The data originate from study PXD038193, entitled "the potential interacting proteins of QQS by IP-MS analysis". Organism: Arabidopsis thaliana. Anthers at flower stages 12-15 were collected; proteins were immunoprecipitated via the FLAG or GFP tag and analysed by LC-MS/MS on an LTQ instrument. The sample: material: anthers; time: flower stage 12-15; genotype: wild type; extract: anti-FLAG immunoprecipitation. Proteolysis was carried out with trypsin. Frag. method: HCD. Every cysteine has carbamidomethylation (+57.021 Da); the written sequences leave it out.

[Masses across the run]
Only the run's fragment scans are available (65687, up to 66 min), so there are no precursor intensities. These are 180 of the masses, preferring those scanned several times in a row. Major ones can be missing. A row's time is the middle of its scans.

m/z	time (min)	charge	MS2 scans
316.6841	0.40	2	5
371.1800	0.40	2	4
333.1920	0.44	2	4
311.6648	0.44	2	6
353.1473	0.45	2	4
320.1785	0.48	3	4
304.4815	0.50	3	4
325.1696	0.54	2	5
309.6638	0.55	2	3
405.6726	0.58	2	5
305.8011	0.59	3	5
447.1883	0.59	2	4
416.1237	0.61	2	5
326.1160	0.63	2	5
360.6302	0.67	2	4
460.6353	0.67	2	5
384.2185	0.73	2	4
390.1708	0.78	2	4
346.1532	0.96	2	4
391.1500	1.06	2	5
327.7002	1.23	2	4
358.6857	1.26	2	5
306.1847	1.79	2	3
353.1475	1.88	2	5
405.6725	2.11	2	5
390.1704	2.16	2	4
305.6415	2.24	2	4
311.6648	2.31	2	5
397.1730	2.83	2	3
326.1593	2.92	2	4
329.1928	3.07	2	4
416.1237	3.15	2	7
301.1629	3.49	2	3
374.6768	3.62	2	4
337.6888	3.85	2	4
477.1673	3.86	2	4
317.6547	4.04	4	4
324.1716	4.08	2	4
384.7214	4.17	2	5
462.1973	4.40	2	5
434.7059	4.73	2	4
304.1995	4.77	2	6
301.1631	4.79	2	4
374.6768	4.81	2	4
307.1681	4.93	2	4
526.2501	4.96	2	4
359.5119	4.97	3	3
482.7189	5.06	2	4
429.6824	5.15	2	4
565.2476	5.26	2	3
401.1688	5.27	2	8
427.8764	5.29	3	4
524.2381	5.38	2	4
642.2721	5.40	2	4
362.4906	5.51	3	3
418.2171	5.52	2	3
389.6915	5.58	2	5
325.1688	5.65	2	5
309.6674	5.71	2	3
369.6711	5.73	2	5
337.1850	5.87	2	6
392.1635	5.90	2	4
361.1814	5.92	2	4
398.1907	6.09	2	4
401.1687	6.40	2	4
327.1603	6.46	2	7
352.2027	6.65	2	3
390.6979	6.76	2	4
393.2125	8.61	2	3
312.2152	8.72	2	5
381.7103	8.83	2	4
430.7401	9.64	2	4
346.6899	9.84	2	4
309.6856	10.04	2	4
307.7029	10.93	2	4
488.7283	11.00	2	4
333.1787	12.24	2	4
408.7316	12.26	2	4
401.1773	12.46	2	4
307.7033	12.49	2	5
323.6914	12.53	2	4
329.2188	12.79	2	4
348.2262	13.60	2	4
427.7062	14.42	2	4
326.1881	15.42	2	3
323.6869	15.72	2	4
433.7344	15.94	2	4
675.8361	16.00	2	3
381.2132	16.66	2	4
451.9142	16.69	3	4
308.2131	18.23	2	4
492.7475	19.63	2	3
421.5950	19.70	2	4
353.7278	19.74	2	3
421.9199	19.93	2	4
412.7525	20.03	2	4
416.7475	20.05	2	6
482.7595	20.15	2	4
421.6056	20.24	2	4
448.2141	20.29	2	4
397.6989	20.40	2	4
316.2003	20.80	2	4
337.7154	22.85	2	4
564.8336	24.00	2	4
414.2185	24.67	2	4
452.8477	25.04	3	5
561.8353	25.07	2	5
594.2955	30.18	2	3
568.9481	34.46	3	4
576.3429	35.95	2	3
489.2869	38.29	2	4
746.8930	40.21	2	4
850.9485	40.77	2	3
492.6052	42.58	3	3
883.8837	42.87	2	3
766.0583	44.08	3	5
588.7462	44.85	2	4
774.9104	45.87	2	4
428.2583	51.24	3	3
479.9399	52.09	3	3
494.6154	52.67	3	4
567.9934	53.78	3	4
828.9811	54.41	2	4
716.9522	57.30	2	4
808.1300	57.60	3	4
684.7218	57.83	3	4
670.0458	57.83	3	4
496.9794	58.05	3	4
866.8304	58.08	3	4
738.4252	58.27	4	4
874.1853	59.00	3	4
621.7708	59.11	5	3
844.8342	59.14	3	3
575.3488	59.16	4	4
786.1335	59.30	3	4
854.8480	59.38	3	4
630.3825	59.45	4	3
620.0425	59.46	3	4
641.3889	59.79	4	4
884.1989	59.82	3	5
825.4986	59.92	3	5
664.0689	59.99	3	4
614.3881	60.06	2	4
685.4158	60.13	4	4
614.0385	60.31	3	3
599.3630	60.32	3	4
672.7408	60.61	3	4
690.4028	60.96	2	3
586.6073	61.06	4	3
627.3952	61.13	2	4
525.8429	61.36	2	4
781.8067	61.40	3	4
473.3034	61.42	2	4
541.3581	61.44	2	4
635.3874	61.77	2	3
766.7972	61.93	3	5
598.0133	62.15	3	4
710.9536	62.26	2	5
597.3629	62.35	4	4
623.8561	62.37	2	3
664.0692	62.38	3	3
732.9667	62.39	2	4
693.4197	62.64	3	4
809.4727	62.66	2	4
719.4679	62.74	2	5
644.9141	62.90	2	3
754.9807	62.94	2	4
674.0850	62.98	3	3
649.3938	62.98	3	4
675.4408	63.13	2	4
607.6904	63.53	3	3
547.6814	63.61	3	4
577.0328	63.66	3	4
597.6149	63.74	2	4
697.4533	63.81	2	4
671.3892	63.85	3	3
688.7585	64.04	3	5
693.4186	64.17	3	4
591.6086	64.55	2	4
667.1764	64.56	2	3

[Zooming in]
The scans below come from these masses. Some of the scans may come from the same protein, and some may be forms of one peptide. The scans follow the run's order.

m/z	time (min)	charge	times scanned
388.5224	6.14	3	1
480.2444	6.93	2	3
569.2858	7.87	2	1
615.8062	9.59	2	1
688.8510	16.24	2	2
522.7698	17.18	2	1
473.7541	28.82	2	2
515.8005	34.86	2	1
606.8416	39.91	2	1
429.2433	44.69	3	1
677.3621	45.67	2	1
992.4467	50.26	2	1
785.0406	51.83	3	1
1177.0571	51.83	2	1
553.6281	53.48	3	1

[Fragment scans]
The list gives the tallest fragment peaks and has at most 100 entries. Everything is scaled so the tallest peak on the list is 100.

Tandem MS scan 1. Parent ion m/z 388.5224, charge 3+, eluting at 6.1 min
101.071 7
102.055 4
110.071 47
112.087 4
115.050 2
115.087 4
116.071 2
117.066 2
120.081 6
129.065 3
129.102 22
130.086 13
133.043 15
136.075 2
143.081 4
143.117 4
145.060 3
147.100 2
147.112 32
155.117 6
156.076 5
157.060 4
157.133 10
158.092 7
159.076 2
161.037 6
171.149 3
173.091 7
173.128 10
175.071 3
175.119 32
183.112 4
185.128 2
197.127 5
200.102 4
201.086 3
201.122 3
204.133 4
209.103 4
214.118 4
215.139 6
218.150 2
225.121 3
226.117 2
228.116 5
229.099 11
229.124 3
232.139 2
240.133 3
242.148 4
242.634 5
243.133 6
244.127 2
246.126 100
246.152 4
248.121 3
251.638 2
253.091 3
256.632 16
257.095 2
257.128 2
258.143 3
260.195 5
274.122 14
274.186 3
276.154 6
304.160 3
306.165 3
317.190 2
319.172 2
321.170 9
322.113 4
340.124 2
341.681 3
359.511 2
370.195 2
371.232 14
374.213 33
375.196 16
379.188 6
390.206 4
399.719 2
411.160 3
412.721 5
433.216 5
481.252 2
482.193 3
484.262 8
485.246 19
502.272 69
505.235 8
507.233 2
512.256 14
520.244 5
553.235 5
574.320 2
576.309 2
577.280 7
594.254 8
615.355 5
Annotation:
ion	m/z
y1	175.119
y2	304.160
y3	375.196
y4	512.256
y4^2	256.632
y5^2	306.165
y6^2	341.681
y8^2	412.721
y9^2	481.252
y9^3	321.170
y10^3	359.511
b3	340.124
b4	411.160
b5	482.193
b6	553.235
y1-NH3	158.092
y4-NH3^2	248.121
b3-H2O	322.113
a2	175.071
int AAA	214.118
int AAV	242.148
imm(E)	102.055
imm(H)	110.071
imm(R-NH3)	112.087
Peptide call: SDHAAAVHAER, confident, 99%

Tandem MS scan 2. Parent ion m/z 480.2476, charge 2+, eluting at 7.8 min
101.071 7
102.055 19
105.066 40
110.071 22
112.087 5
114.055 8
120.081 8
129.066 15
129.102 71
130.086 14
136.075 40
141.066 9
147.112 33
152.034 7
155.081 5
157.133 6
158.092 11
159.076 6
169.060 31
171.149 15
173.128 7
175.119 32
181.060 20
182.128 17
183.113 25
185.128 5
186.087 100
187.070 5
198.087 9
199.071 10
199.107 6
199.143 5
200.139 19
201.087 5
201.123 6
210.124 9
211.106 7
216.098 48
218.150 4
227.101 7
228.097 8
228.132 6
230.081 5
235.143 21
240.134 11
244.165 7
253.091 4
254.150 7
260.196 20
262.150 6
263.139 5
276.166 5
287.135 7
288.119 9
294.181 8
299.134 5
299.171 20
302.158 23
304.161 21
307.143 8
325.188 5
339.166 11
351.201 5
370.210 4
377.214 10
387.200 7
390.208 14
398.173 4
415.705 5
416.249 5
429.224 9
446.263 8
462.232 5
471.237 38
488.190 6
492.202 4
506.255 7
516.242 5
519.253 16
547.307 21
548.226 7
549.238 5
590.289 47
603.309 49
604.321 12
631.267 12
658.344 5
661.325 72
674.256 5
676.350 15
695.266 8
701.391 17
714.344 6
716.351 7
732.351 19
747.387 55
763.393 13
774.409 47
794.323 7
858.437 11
Annotation:
ion	m/z
y1	175.119
y2	262.150
y3	390.208
y4	519.253
y5	590.289
y6	661.325
y7	774.409
b2	186.087
b3	299.171
b4	370.210
y5-NH3^2	287.135
b2-NH3	169.060
a2	158.092
imm(Q)	101.071
imm(E)	102.055
imm(R-NH3)	112.087
Peptide call: GQLAAEQSR, confident, 99%

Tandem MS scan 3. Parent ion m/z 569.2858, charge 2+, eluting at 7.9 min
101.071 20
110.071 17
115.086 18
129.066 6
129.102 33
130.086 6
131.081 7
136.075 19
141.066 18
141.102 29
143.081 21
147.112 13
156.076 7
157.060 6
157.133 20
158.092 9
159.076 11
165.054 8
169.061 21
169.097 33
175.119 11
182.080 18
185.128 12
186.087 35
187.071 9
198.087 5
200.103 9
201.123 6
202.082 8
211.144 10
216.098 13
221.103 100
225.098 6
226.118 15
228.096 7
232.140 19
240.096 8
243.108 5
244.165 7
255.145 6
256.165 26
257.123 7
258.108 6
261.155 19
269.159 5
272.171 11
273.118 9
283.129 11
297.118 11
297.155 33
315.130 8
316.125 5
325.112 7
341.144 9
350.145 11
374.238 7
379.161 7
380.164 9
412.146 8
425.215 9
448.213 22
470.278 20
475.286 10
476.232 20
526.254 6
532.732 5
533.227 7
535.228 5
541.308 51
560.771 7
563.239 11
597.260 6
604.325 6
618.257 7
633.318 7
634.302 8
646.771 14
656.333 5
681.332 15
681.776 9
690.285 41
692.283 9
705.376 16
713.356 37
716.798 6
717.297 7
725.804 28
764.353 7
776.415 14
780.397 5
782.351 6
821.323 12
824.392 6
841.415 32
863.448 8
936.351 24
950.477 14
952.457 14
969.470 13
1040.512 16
Annotation:
ion	m/z
y1	175.119
y2	272.171
y5	541.308
y6	656.333
y7	713.356
y8	841.415
y9	969.470
y10	1040.512
b2	169.097
b3	297.155
b4	425.215
b6	597.260
y1-NH3	158.092
y2-NH3	255.145
y8-NH3	824.392
y9-H2O^2	476.232
a2	141.102
a3	269.159
prec-NH3^2	560.771
int GDAP	341.144
imm(Q)	101.071
Peptide call: PAQQGDAPTPR, confident, 99%

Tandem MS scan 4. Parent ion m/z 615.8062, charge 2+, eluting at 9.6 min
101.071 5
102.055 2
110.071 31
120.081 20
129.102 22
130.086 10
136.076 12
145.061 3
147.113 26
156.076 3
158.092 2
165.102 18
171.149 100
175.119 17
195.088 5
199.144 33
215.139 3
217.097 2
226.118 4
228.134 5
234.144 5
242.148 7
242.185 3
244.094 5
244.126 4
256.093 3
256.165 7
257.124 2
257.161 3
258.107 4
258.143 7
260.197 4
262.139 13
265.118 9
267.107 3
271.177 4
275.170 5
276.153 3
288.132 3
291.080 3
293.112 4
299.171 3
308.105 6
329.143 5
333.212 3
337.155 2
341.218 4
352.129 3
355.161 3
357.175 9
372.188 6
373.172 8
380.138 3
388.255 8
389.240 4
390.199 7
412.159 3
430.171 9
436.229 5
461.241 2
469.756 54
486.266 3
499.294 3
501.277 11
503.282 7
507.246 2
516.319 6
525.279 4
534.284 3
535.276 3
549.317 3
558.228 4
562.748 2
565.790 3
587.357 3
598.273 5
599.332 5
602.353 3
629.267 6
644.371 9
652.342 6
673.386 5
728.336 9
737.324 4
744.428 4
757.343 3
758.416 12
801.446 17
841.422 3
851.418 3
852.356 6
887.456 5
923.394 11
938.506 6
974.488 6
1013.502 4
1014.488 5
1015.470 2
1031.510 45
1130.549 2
Annotation:
ion	m/z
y1	147.113
y2	262.139
y3	390.199
y4	503.282
y5	602.353
y6	673.386
y7	744.428
y8	801.446
y9	938.506
y9^2	469.756
b2	293.112
b3	430.171
b5	558.228
b6	629.267
b7	728.336
b8	841.422
y1-H2O	129.102
y1-NH3	130.086
y2-H2O	244.126
y3-H2O	372.188
y3-NH3	373.172
y9-NH3^2	461.241
b3-H2O	412.159
a2	265.118
int AAV	242.148
int GAAV	299.171
int VIQ	341.218
int IQD	357.175
imm(Q)	101.071
imm(E)	102.055
imm(H)	110.071
imm(Y)	136.076
Peptide call: YEHGAAVIQDK, confident, 99%
Probably mixed in: VVGSENGAQLQK [z=2] - b2 199.144, b3 256.165, y2 275.170, y3 388.255, y6 644.371, y7 758.416, y8 887.456, y9 974.488, y10 1031.510

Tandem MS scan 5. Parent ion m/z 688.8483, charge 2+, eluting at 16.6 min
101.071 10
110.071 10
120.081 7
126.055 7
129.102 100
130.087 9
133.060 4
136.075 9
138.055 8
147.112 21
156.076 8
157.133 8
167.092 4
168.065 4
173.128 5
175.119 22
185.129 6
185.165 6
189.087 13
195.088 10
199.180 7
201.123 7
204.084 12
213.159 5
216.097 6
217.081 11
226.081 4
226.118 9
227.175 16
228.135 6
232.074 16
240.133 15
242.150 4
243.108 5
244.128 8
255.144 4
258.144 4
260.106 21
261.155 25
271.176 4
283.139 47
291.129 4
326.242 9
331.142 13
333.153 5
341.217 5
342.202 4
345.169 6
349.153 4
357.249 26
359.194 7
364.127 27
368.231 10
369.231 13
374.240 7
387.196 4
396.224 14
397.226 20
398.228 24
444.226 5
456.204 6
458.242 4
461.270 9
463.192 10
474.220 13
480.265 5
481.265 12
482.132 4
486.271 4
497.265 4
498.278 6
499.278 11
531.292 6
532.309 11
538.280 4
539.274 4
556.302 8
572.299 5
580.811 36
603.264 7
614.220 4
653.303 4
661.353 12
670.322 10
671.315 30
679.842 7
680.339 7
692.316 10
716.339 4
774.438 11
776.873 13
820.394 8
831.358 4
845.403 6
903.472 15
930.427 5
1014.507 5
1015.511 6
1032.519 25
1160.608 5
Annotation:
ion	m/z
y1	147.112
y2	261.155
y3	374.240
y4	461.270
y5	532.309
y6	661.353
y7	774.438
y8	903.472
y9	1032.519
y10	1160.608
y10^2	580.811
b2	217.081
b4	474.220
b5	603.264
b6	716.339
b7	845.403
y1-H2O	129.102
y1-NH3	130.087
y2-NH3	244.128
y9-H2O	1014.507
y9-NH3	1015.511
y10-NH3^2	572.299
b4-H2O	456.204
a2	189.087
prec-H2O^2	679.842
prec-NH3^2	680.339
Peptide call: SEKEELEASLNK, confident, 99%

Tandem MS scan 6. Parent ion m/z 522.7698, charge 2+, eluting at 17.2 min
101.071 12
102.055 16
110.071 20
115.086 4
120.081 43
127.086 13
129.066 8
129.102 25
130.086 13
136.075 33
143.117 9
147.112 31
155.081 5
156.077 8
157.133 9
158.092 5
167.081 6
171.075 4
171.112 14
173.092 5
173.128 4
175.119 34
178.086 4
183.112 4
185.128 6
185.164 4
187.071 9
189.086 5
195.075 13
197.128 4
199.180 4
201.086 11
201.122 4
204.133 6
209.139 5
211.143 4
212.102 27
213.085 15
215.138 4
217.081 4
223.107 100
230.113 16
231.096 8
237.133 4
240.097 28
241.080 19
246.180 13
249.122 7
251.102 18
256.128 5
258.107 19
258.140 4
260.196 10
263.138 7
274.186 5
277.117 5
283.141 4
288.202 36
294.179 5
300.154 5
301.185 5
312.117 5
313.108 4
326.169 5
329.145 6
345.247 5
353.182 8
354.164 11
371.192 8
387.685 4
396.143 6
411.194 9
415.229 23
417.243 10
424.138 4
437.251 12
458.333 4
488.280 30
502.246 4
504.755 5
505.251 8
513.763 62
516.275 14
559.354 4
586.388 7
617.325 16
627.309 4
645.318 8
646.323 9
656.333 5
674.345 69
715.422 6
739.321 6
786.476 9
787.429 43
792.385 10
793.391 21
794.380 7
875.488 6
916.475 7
Annotation:
ion	m/z
y1	175.119
y2	288.202
y3	417.243
y4	488.280
y5	617.325
y6	674.345
y7	787.429
y8	916.475
b2	258.107
b3	371.192
y1-NH3	158.092
y6-H2O	656.333
b2-H2O	240.097
b2-NH3	241.080
b3-H2O	353.182
b3-NH3	354.164
b7-H2O	739.321
a1	101.071
a2	230.113
prec-H2O^2	513.763
int ELG	300.154
imm(E)	102.055
Peptide call: QELGEAELR, confident, 99%
Probably mixed in: SYFETPNGK [z=2] - y1 147.112, y2 204.133, b2 251.102, y4 415.229, y5 516.275, y6 645.318, y7 792.385

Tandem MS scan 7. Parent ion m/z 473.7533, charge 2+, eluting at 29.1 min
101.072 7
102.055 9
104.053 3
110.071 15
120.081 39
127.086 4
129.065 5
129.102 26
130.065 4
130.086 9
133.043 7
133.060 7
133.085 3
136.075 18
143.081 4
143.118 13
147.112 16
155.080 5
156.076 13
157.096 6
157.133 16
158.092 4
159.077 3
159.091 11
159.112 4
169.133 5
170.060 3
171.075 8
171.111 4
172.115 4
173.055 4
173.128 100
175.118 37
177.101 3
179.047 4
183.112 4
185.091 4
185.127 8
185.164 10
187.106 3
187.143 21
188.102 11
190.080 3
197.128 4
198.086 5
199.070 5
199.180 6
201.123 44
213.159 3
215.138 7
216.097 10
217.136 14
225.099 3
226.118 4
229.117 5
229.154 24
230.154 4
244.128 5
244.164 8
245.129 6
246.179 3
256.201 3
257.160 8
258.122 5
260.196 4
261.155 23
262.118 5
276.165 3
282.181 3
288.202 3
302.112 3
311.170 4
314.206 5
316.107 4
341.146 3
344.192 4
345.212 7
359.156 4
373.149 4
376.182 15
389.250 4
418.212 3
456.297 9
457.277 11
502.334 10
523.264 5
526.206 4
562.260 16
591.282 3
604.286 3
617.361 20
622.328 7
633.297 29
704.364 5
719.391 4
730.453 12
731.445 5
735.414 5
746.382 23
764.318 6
Annotation:
ion	m/z
y1	147.112
y2	261.155
y3	376.182
y4	562.260
y5	633.297
y6	746.382
b2	201.123
b3	314.206
y1-H2O	129.102
y1-NH3	130.086
y2-NH3	244.128
y3-NH3	359.156
b2-H2O	183.112
a2	173.128
int AWD	373.149
imm(W)	159.091
Peptide call: SLIAWDNK, confident, 99%

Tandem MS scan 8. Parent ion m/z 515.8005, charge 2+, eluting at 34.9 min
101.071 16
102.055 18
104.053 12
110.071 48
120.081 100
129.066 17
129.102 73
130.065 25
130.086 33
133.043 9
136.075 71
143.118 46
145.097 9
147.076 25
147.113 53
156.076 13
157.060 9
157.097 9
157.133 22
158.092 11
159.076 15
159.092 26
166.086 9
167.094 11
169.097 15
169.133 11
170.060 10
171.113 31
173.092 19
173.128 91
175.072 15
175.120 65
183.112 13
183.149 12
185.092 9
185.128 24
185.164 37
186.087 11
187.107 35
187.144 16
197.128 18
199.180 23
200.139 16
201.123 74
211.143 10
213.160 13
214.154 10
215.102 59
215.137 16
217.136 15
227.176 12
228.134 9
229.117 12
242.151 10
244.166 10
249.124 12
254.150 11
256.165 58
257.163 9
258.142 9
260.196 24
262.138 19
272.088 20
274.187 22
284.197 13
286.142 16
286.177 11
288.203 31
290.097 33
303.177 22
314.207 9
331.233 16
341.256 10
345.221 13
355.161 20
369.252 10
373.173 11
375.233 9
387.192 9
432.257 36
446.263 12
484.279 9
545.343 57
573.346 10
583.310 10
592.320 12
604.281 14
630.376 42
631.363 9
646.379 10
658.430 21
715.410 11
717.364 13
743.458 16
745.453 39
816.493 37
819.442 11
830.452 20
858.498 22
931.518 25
Annotation:
ion	m/z
y1	175.120
y2	274.187
y3	345.221
y4	432.257
y5	545.343
y6	658.430
y7	745.453
y8	816.493
y9	931.518
b2	215.102
b3	286.142
b4	373.173
y1-NH3	158.092
y2-NH3	257.163
b4-H2O	355.161
a2	187.107
a3	258.142
int SIL	314.207
Peptide call: VDASILSAVR, confident, 99%

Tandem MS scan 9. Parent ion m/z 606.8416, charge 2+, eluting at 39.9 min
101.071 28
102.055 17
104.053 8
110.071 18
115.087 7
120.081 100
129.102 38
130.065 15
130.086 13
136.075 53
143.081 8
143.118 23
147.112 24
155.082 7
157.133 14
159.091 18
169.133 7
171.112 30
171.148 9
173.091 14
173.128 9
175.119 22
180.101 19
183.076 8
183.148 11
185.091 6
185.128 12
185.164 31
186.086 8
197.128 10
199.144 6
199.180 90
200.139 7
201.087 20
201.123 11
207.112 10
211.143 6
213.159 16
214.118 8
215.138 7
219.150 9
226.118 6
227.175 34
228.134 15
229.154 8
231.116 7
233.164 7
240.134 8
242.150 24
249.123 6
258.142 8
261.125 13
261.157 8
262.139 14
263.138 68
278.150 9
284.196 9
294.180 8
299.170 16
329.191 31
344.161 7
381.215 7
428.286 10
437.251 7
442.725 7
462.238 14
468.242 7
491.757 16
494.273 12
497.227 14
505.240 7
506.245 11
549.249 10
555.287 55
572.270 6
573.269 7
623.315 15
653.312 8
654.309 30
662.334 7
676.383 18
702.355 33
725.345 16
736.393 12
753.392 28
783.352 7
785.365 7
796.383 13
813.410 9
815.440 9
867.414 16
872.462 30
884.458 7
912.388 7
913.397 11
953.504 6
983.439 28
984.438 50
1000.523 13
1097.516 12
Annotation:
ion	m/z
y1	175.119
y3	329.191
y5	555.287
y5^2	278.150
y6	702.355
y7	815.440
y8	872.462
y9	1000.523
b2	213.159
y9-H2O^2	491.757
b4-NH3	381.215
a2	185.164
int LQG	299.170
imm(Q)	101.071
imm(E)	102.055
imm(F)	120.081
Peptide call: VLQGLFPEPGR, fairly confident, 95%

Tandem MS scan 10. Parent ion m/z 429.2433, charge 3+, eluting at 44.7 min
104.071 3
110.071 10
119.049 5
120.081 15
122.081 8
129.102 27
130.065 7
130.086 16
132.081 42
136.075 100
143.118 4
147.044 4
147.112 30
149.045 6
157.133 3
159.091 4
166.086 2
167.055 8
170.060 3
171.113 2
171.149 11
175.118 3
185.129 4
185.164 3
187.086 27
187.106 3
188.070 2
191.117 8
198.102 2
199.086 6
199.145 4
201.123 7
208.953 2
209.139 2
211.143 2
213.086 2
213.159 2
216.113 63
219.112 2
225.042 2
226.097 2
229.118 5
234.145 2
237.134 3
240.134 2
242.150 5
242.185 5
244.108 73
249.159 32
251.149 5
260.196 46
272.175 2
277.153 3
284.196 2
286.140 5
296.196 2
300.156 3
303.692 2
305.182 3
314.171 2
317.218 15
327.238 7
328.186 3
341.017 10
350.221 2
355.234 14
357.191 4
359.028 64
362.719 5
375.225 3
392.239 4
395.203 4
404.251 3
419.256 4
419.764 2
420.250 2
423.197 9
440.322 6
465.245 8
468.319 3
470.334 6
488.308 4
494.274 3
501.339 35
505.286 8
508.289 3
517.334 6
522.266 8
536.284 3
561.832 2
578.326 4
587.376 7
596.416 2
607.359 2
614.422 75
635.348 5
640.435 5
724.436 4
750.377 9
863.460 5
Annotation:
ion	m/z
y1	147.112
y2	260.196
y3	375.225
y4	488.308
y5	587.376
y6	724.436
y6^2	362.719
y7^2	419.256
y9^2	505.286
y10^2	561.832
b2	277.153
y1-H2O	129.102
y1-NH3	130.086
y2-H2O	242.185
a2	249.159
int LGD	286.140
int VLD	328.186
int LHV	350.221
int GDLH	423.197
int DLHV	465.245
imm(H)	110.071
imm(Y)	136.075
Peptide call: YLGDLHVLDLK, confident, 99%

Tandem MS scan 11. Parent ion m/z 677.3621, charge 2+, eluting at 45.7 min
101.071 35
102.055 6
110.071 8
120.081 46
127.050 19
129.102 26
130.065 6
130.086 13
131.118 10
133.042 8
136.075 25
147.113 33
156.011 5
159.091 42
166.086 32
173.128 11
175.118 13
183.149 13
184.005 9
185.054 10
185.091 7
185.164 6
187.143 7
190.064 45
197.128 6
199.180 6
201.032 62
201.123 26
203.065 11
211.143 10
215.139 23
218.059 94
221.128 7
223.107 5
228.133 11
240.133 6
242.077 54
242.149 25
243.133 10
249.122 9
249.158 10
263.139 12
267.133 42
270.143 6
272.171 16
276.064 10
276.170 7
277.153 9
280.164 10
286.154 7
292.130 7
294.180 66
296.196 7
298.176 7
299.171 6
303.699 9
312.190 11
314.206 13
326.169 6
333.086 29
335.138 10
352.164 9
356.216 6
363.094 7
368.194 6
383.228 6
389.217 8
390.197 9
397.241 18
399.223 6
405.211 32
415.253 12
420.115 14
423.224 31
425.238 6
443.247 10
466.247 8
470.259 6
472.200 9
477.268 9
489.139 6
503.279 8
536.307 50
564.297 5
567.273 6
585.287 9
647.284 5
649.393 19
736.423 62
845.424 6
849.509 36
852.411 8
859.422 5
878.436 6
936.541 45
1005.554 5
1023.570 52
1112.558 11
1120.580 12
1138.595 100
Annotation:
ion	m/z
y1	147.113
y4	390.197
y5	503.279
y8	852.411
y10	1112.558
b2	242.149
b3	389.217
y1-H2O	129.102
y1-NH3	130.086
y2-NH3	201.123
imm(Q)	101.071
imm(F)	120.081
imm(Y)	136.075
Peptide call: LQFIYADLGDAK, fairly confident, 90%
Probably mixed in: GCDSSLSILEFK [z=2] - b2 218.059, y2 294.180, b3 333.086, b4 420.115, y3 423.224, y4 536.307, y5 649.393, y6 736.423, y7 849.509, y8 936.541, y9 1023.570, y10 1138.595

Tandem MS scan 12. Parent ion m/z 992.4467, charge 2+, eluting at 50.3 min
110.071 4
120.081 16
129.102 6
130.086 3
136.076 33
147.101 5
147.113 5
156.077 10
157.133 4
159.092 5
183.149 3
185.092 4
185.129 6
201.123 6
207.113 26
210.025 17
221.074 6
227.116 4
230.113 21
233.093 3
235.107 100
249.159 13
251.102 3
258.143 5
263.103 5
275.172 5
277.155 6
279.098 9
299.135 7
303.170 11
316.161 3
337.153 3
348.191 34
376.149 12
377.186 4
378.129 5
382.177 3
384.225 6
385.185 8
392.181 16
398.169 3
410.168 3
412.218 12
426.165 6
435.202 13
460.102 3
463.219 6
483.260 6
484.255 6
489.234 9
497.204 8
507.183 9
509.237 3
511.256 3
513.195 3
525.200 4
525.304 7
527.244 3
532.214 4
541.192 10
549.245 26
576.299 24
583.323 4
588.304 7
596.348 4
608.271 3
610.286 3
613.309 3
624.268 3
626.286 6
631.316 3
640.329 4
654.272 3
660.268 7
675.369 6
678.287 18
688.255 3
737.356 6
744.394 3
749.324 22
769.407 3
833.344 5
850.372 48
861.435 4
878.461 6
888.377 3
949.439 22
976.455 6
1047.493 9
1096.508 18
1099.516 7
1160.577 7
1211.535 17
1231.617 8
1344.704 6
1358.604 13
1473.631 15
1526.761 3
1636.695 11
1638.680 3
Annotation:
ion	m/z
y1	147.113
y2	275.172
y3	435.202
y4	549.245
y5	678.287
y6	749.324
y7	850.372
y8	949.439
y9	1096.508
y10	1211.535
y11	1358.604
y12	1473.631
y13	1636.695
b2	235.107
b3	348.191
b4	511.256
b5	626.286
b7	888.377
y1-H2O	129.102
y1-NH3	130.086
y2-NH3	258.143
y4-NH3	532.214
y7-NH3	833.344
b5-H2O	608.271
a2	207.113
a4	483.260
int AI-CO	157.133
int AI	185.129
int VT	201.123
int IY-CO	249.159
int YD-CO	251.102
int DF	263.103
int IY	277.155
int YD	279.098
int DFD	378.129
int IYD	392.181
int FDF	410.168
int YDF	426.165
int AIYD	463.219
int FDFV	509.237
int DFDF	525.200
int YDFD	541.192
imm(F)	120.081
imm(Y)	136.076
Peptide call: YAIYDFDFVTAENCQK, confident, 99%

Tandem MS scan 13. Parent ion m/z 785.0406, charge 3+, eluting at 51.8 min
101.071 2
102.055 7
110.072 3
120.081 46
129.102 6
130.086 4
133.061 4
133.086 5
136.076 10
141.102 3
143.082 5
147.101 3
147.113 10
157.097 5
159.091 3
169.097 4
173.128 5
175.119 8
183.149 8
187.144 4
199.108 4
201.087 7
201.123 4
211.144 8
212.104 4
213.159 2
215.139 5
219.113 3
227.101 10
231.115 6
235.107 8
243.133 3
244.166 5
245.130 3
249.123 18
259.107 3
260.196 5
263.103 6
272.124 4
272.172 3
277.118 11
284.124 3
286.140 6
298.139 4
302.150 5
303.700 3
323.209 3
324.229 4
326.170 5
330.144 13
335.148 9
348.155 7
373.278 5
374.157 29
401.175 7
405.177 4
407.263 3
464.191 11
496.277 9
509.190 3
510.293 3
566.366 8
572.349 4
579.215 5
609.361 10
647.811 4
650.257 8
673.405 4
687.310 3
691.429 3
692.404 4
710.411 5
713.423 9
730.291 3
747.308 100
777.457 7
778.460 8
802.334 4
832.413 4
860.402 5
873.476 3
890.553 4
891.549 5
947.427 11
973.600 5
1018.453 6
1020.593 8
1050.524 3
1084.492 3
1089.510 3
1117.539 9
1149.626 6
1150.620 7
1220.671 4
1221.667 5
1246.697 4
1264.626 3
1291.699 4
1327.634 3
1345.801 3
Annotation:
ion	m/z
y1	175.119
y2	335.148
y3	464.191
y4	579.215
y5	650.257
y6	747.308
y6^2	374.157
y7	860.402
y8	947.427
y9	1018.453
y10	1089.510
b2	157.097
b3	286.140
b5	496.277
b6	609.361
b7	710.411
b8	873.476
b10	1117.539
b11	1264.626
y6-NH3	730.291
b7-H2O	692.404
a2	129.102
int PA-CO	141.102
int AA	143.082
int PA	169.097
int SL-CO	173.128
int PI-CO	183.149
int LT-CO	187.144
int EP-CO	199.108
int SL	201.123
int PI	211.144
int LT	215.139
int FA	219.113
int EP	227.101
int DF-CO	235.107
int DF	263.103
int GEP	284.124
int PIL	324.229
int DFAA	405.177
int TYED	509.190
imm(E)	102.055
imm(F)	120.081
imm(Y)	136.076
Peptide call: VGEPILTYEDFAASLPADECR, confident, 99%

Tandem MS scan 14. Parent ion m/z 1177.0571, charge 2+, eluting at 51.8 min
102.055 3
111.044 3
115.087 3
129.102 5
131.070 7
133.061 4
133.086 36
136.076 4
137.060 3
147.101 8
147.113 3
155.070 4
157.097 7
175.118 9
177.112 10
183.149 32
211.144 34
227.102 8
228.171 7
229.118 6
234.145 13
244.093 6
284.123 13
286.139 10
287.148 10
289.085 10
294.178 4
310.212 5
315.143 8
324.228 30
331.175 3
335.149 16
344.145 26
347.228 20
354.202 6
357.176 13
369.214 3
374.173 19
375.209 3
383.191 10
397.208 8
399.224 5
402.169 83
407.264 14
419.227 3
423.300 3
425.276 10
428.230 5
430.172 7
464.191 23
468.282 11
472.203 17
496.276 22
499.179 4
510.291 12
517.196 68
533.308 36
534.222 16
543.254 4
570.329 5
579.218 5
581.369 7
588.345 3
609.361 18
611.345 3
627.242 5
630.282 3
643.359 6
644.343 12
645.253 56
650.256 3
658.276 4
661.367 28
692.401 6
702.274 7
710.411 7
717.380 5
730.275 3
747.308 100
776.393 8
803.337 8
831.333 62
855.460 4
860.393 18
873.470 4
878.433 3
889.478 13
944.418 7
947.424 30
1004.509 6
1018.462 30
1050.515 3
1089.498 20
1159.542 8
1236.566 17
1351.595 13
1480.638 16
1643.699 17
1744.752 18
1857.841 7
The same neutral mass as scan 13, at another charge and at about the same time. Recurring here: that scan's y3, y4, y5, y6, y7, y8, y9 and y10.
Annotation:
ion	m/z
y1	175.118
y2	335.149
y3	464.191
y4	579.218
y5	650.256
y6	747.308
y7	860.393
y8	947.424
y9	1018.462
y10	1089.498
y11	1236.566
y12	1351.595
y13	1480.638
y14	1643.699
y15	1744.752
y16	1857.841
b2	157.097
b3	286.139
b4	383.191
b5	496.276
b6	609.361
b7	710.411
b8	873.470
y6-NH3	730.275
b7-H2O	692.401
b8-H2O	855.460
a2	129.102
a5	468.282
a6	581.369
int GEP	284.123
int PIL	324.228
int ASLP	369.214
int GEPI	397.208
int PILT	425.276
int PILTYE	717.380
imm(E)	102.055
imm(Y)	136.076
Peptide call: VGEPILTYEDFAASLPADECR, confident, 99%

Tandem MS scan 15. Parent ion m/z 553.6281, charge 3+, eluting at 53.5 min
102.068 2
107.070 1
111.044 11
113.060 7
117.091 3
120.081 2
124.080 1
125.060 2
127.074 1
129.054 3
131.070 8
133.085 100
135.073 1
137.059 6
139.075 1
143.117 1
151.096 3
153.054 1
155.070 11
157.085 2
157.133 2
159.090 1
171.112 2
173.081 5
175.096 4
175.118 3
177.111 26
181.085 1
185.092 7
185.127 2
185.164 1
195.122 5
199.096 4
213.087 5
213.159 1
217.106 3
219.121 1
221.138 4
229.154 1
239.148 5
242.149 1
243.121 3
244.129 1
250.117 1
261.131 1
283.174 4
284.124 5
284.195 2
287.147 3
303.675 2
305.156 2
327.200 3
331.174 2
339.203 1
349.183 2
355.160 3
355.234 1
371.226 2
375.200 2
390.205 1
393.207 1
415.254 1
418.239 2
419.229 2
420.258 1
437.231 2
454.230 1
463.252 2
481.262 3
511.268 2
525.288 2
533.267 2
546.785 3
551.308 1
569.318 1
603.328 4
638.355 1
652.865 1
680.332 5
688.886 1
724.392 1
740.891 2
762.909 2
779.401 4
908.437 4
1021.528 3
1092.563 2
Annotation:
ion	m/z
y1	175.118
y3	418.239
y4	533.267
y5	680.332
y6	779.401
y6^2	390.205
y7	908.437
y8	1021.528
y8^2	511.268
y9	1092.563
y9^2	546.785
y10^2	603.328
y11^2	652.865
b2	213.087
b3	284.124
b4	355.160
b5	454.230
b7	638.355
a2	185.092
imm(F)	120.081
Peptide call: DPAAVLALEVFDKDR, confident, 99%

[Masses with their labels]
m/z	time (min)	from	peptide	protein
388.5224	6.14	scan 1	SDHAAAVHAER	ACBP4 (or a close relative)
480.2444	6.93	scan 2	GQLAAEQSR	ACBP4
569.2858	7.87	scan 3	PAQQGDAPTPR	ACBP4
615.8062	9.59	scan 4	YEHGAAVIQDK	ACBP4
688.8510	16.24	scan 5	SEKEELEASLNK	ACBP4
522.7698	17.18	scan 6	QELGEAELR	ACBP4
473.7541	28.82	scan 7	SLIAWDNK	ACBP4
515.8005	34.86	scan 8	VDASILSAVR	VPS53
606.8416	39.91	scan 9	VLQGLFPEPGR	At4g20460
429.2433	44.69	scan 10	YLGDLHVLDLK	ACBP4 (or a close relative)
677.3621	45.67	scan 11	LQFIYADLGDAK	At4g20460 (or a close relative)
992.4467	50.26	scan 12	YAIYDFDFVTAENCQK	ADF4 (or a close relative)
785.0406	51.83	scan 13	VGEPILTYEDFAASLPADECR	ADF4
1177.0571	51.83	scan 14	VGEPILTYEDFAASLPADECR	ADF4
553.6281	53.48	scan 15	DPAAVLALEVFDKDR	CAR11

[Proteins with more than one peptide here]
- Scans 1, 2, 3, 4, 5, 6, 7 and 10: 8 peptides of Acyl-CoA-binding domain-containing protein 4 (ACBP4, Q9MA55). These scans cover residues 185-195, 207-217, 248-255, 347-357, 387-397, 552-563, 573-581 and 594-602 of its 668 residues. 2 of the peptides could also come from a close relative.
- Scans 9 and 11: 2 peptides of Probable UDP-arabinose 4-epimerase 3 (At4g20460, Q9SUN3). These scans cover residues 112-134 of its 411 residues. 1 of the peptides could also come from a close relative.
- Scans 12, 13 and 14: 2 peptides of Actin-depolymerizing factor 4 (ADF4, Q9ZSK3). These scans cover residues 46-82 of its 139 residues. 1 of the peptides could also come from a close relative.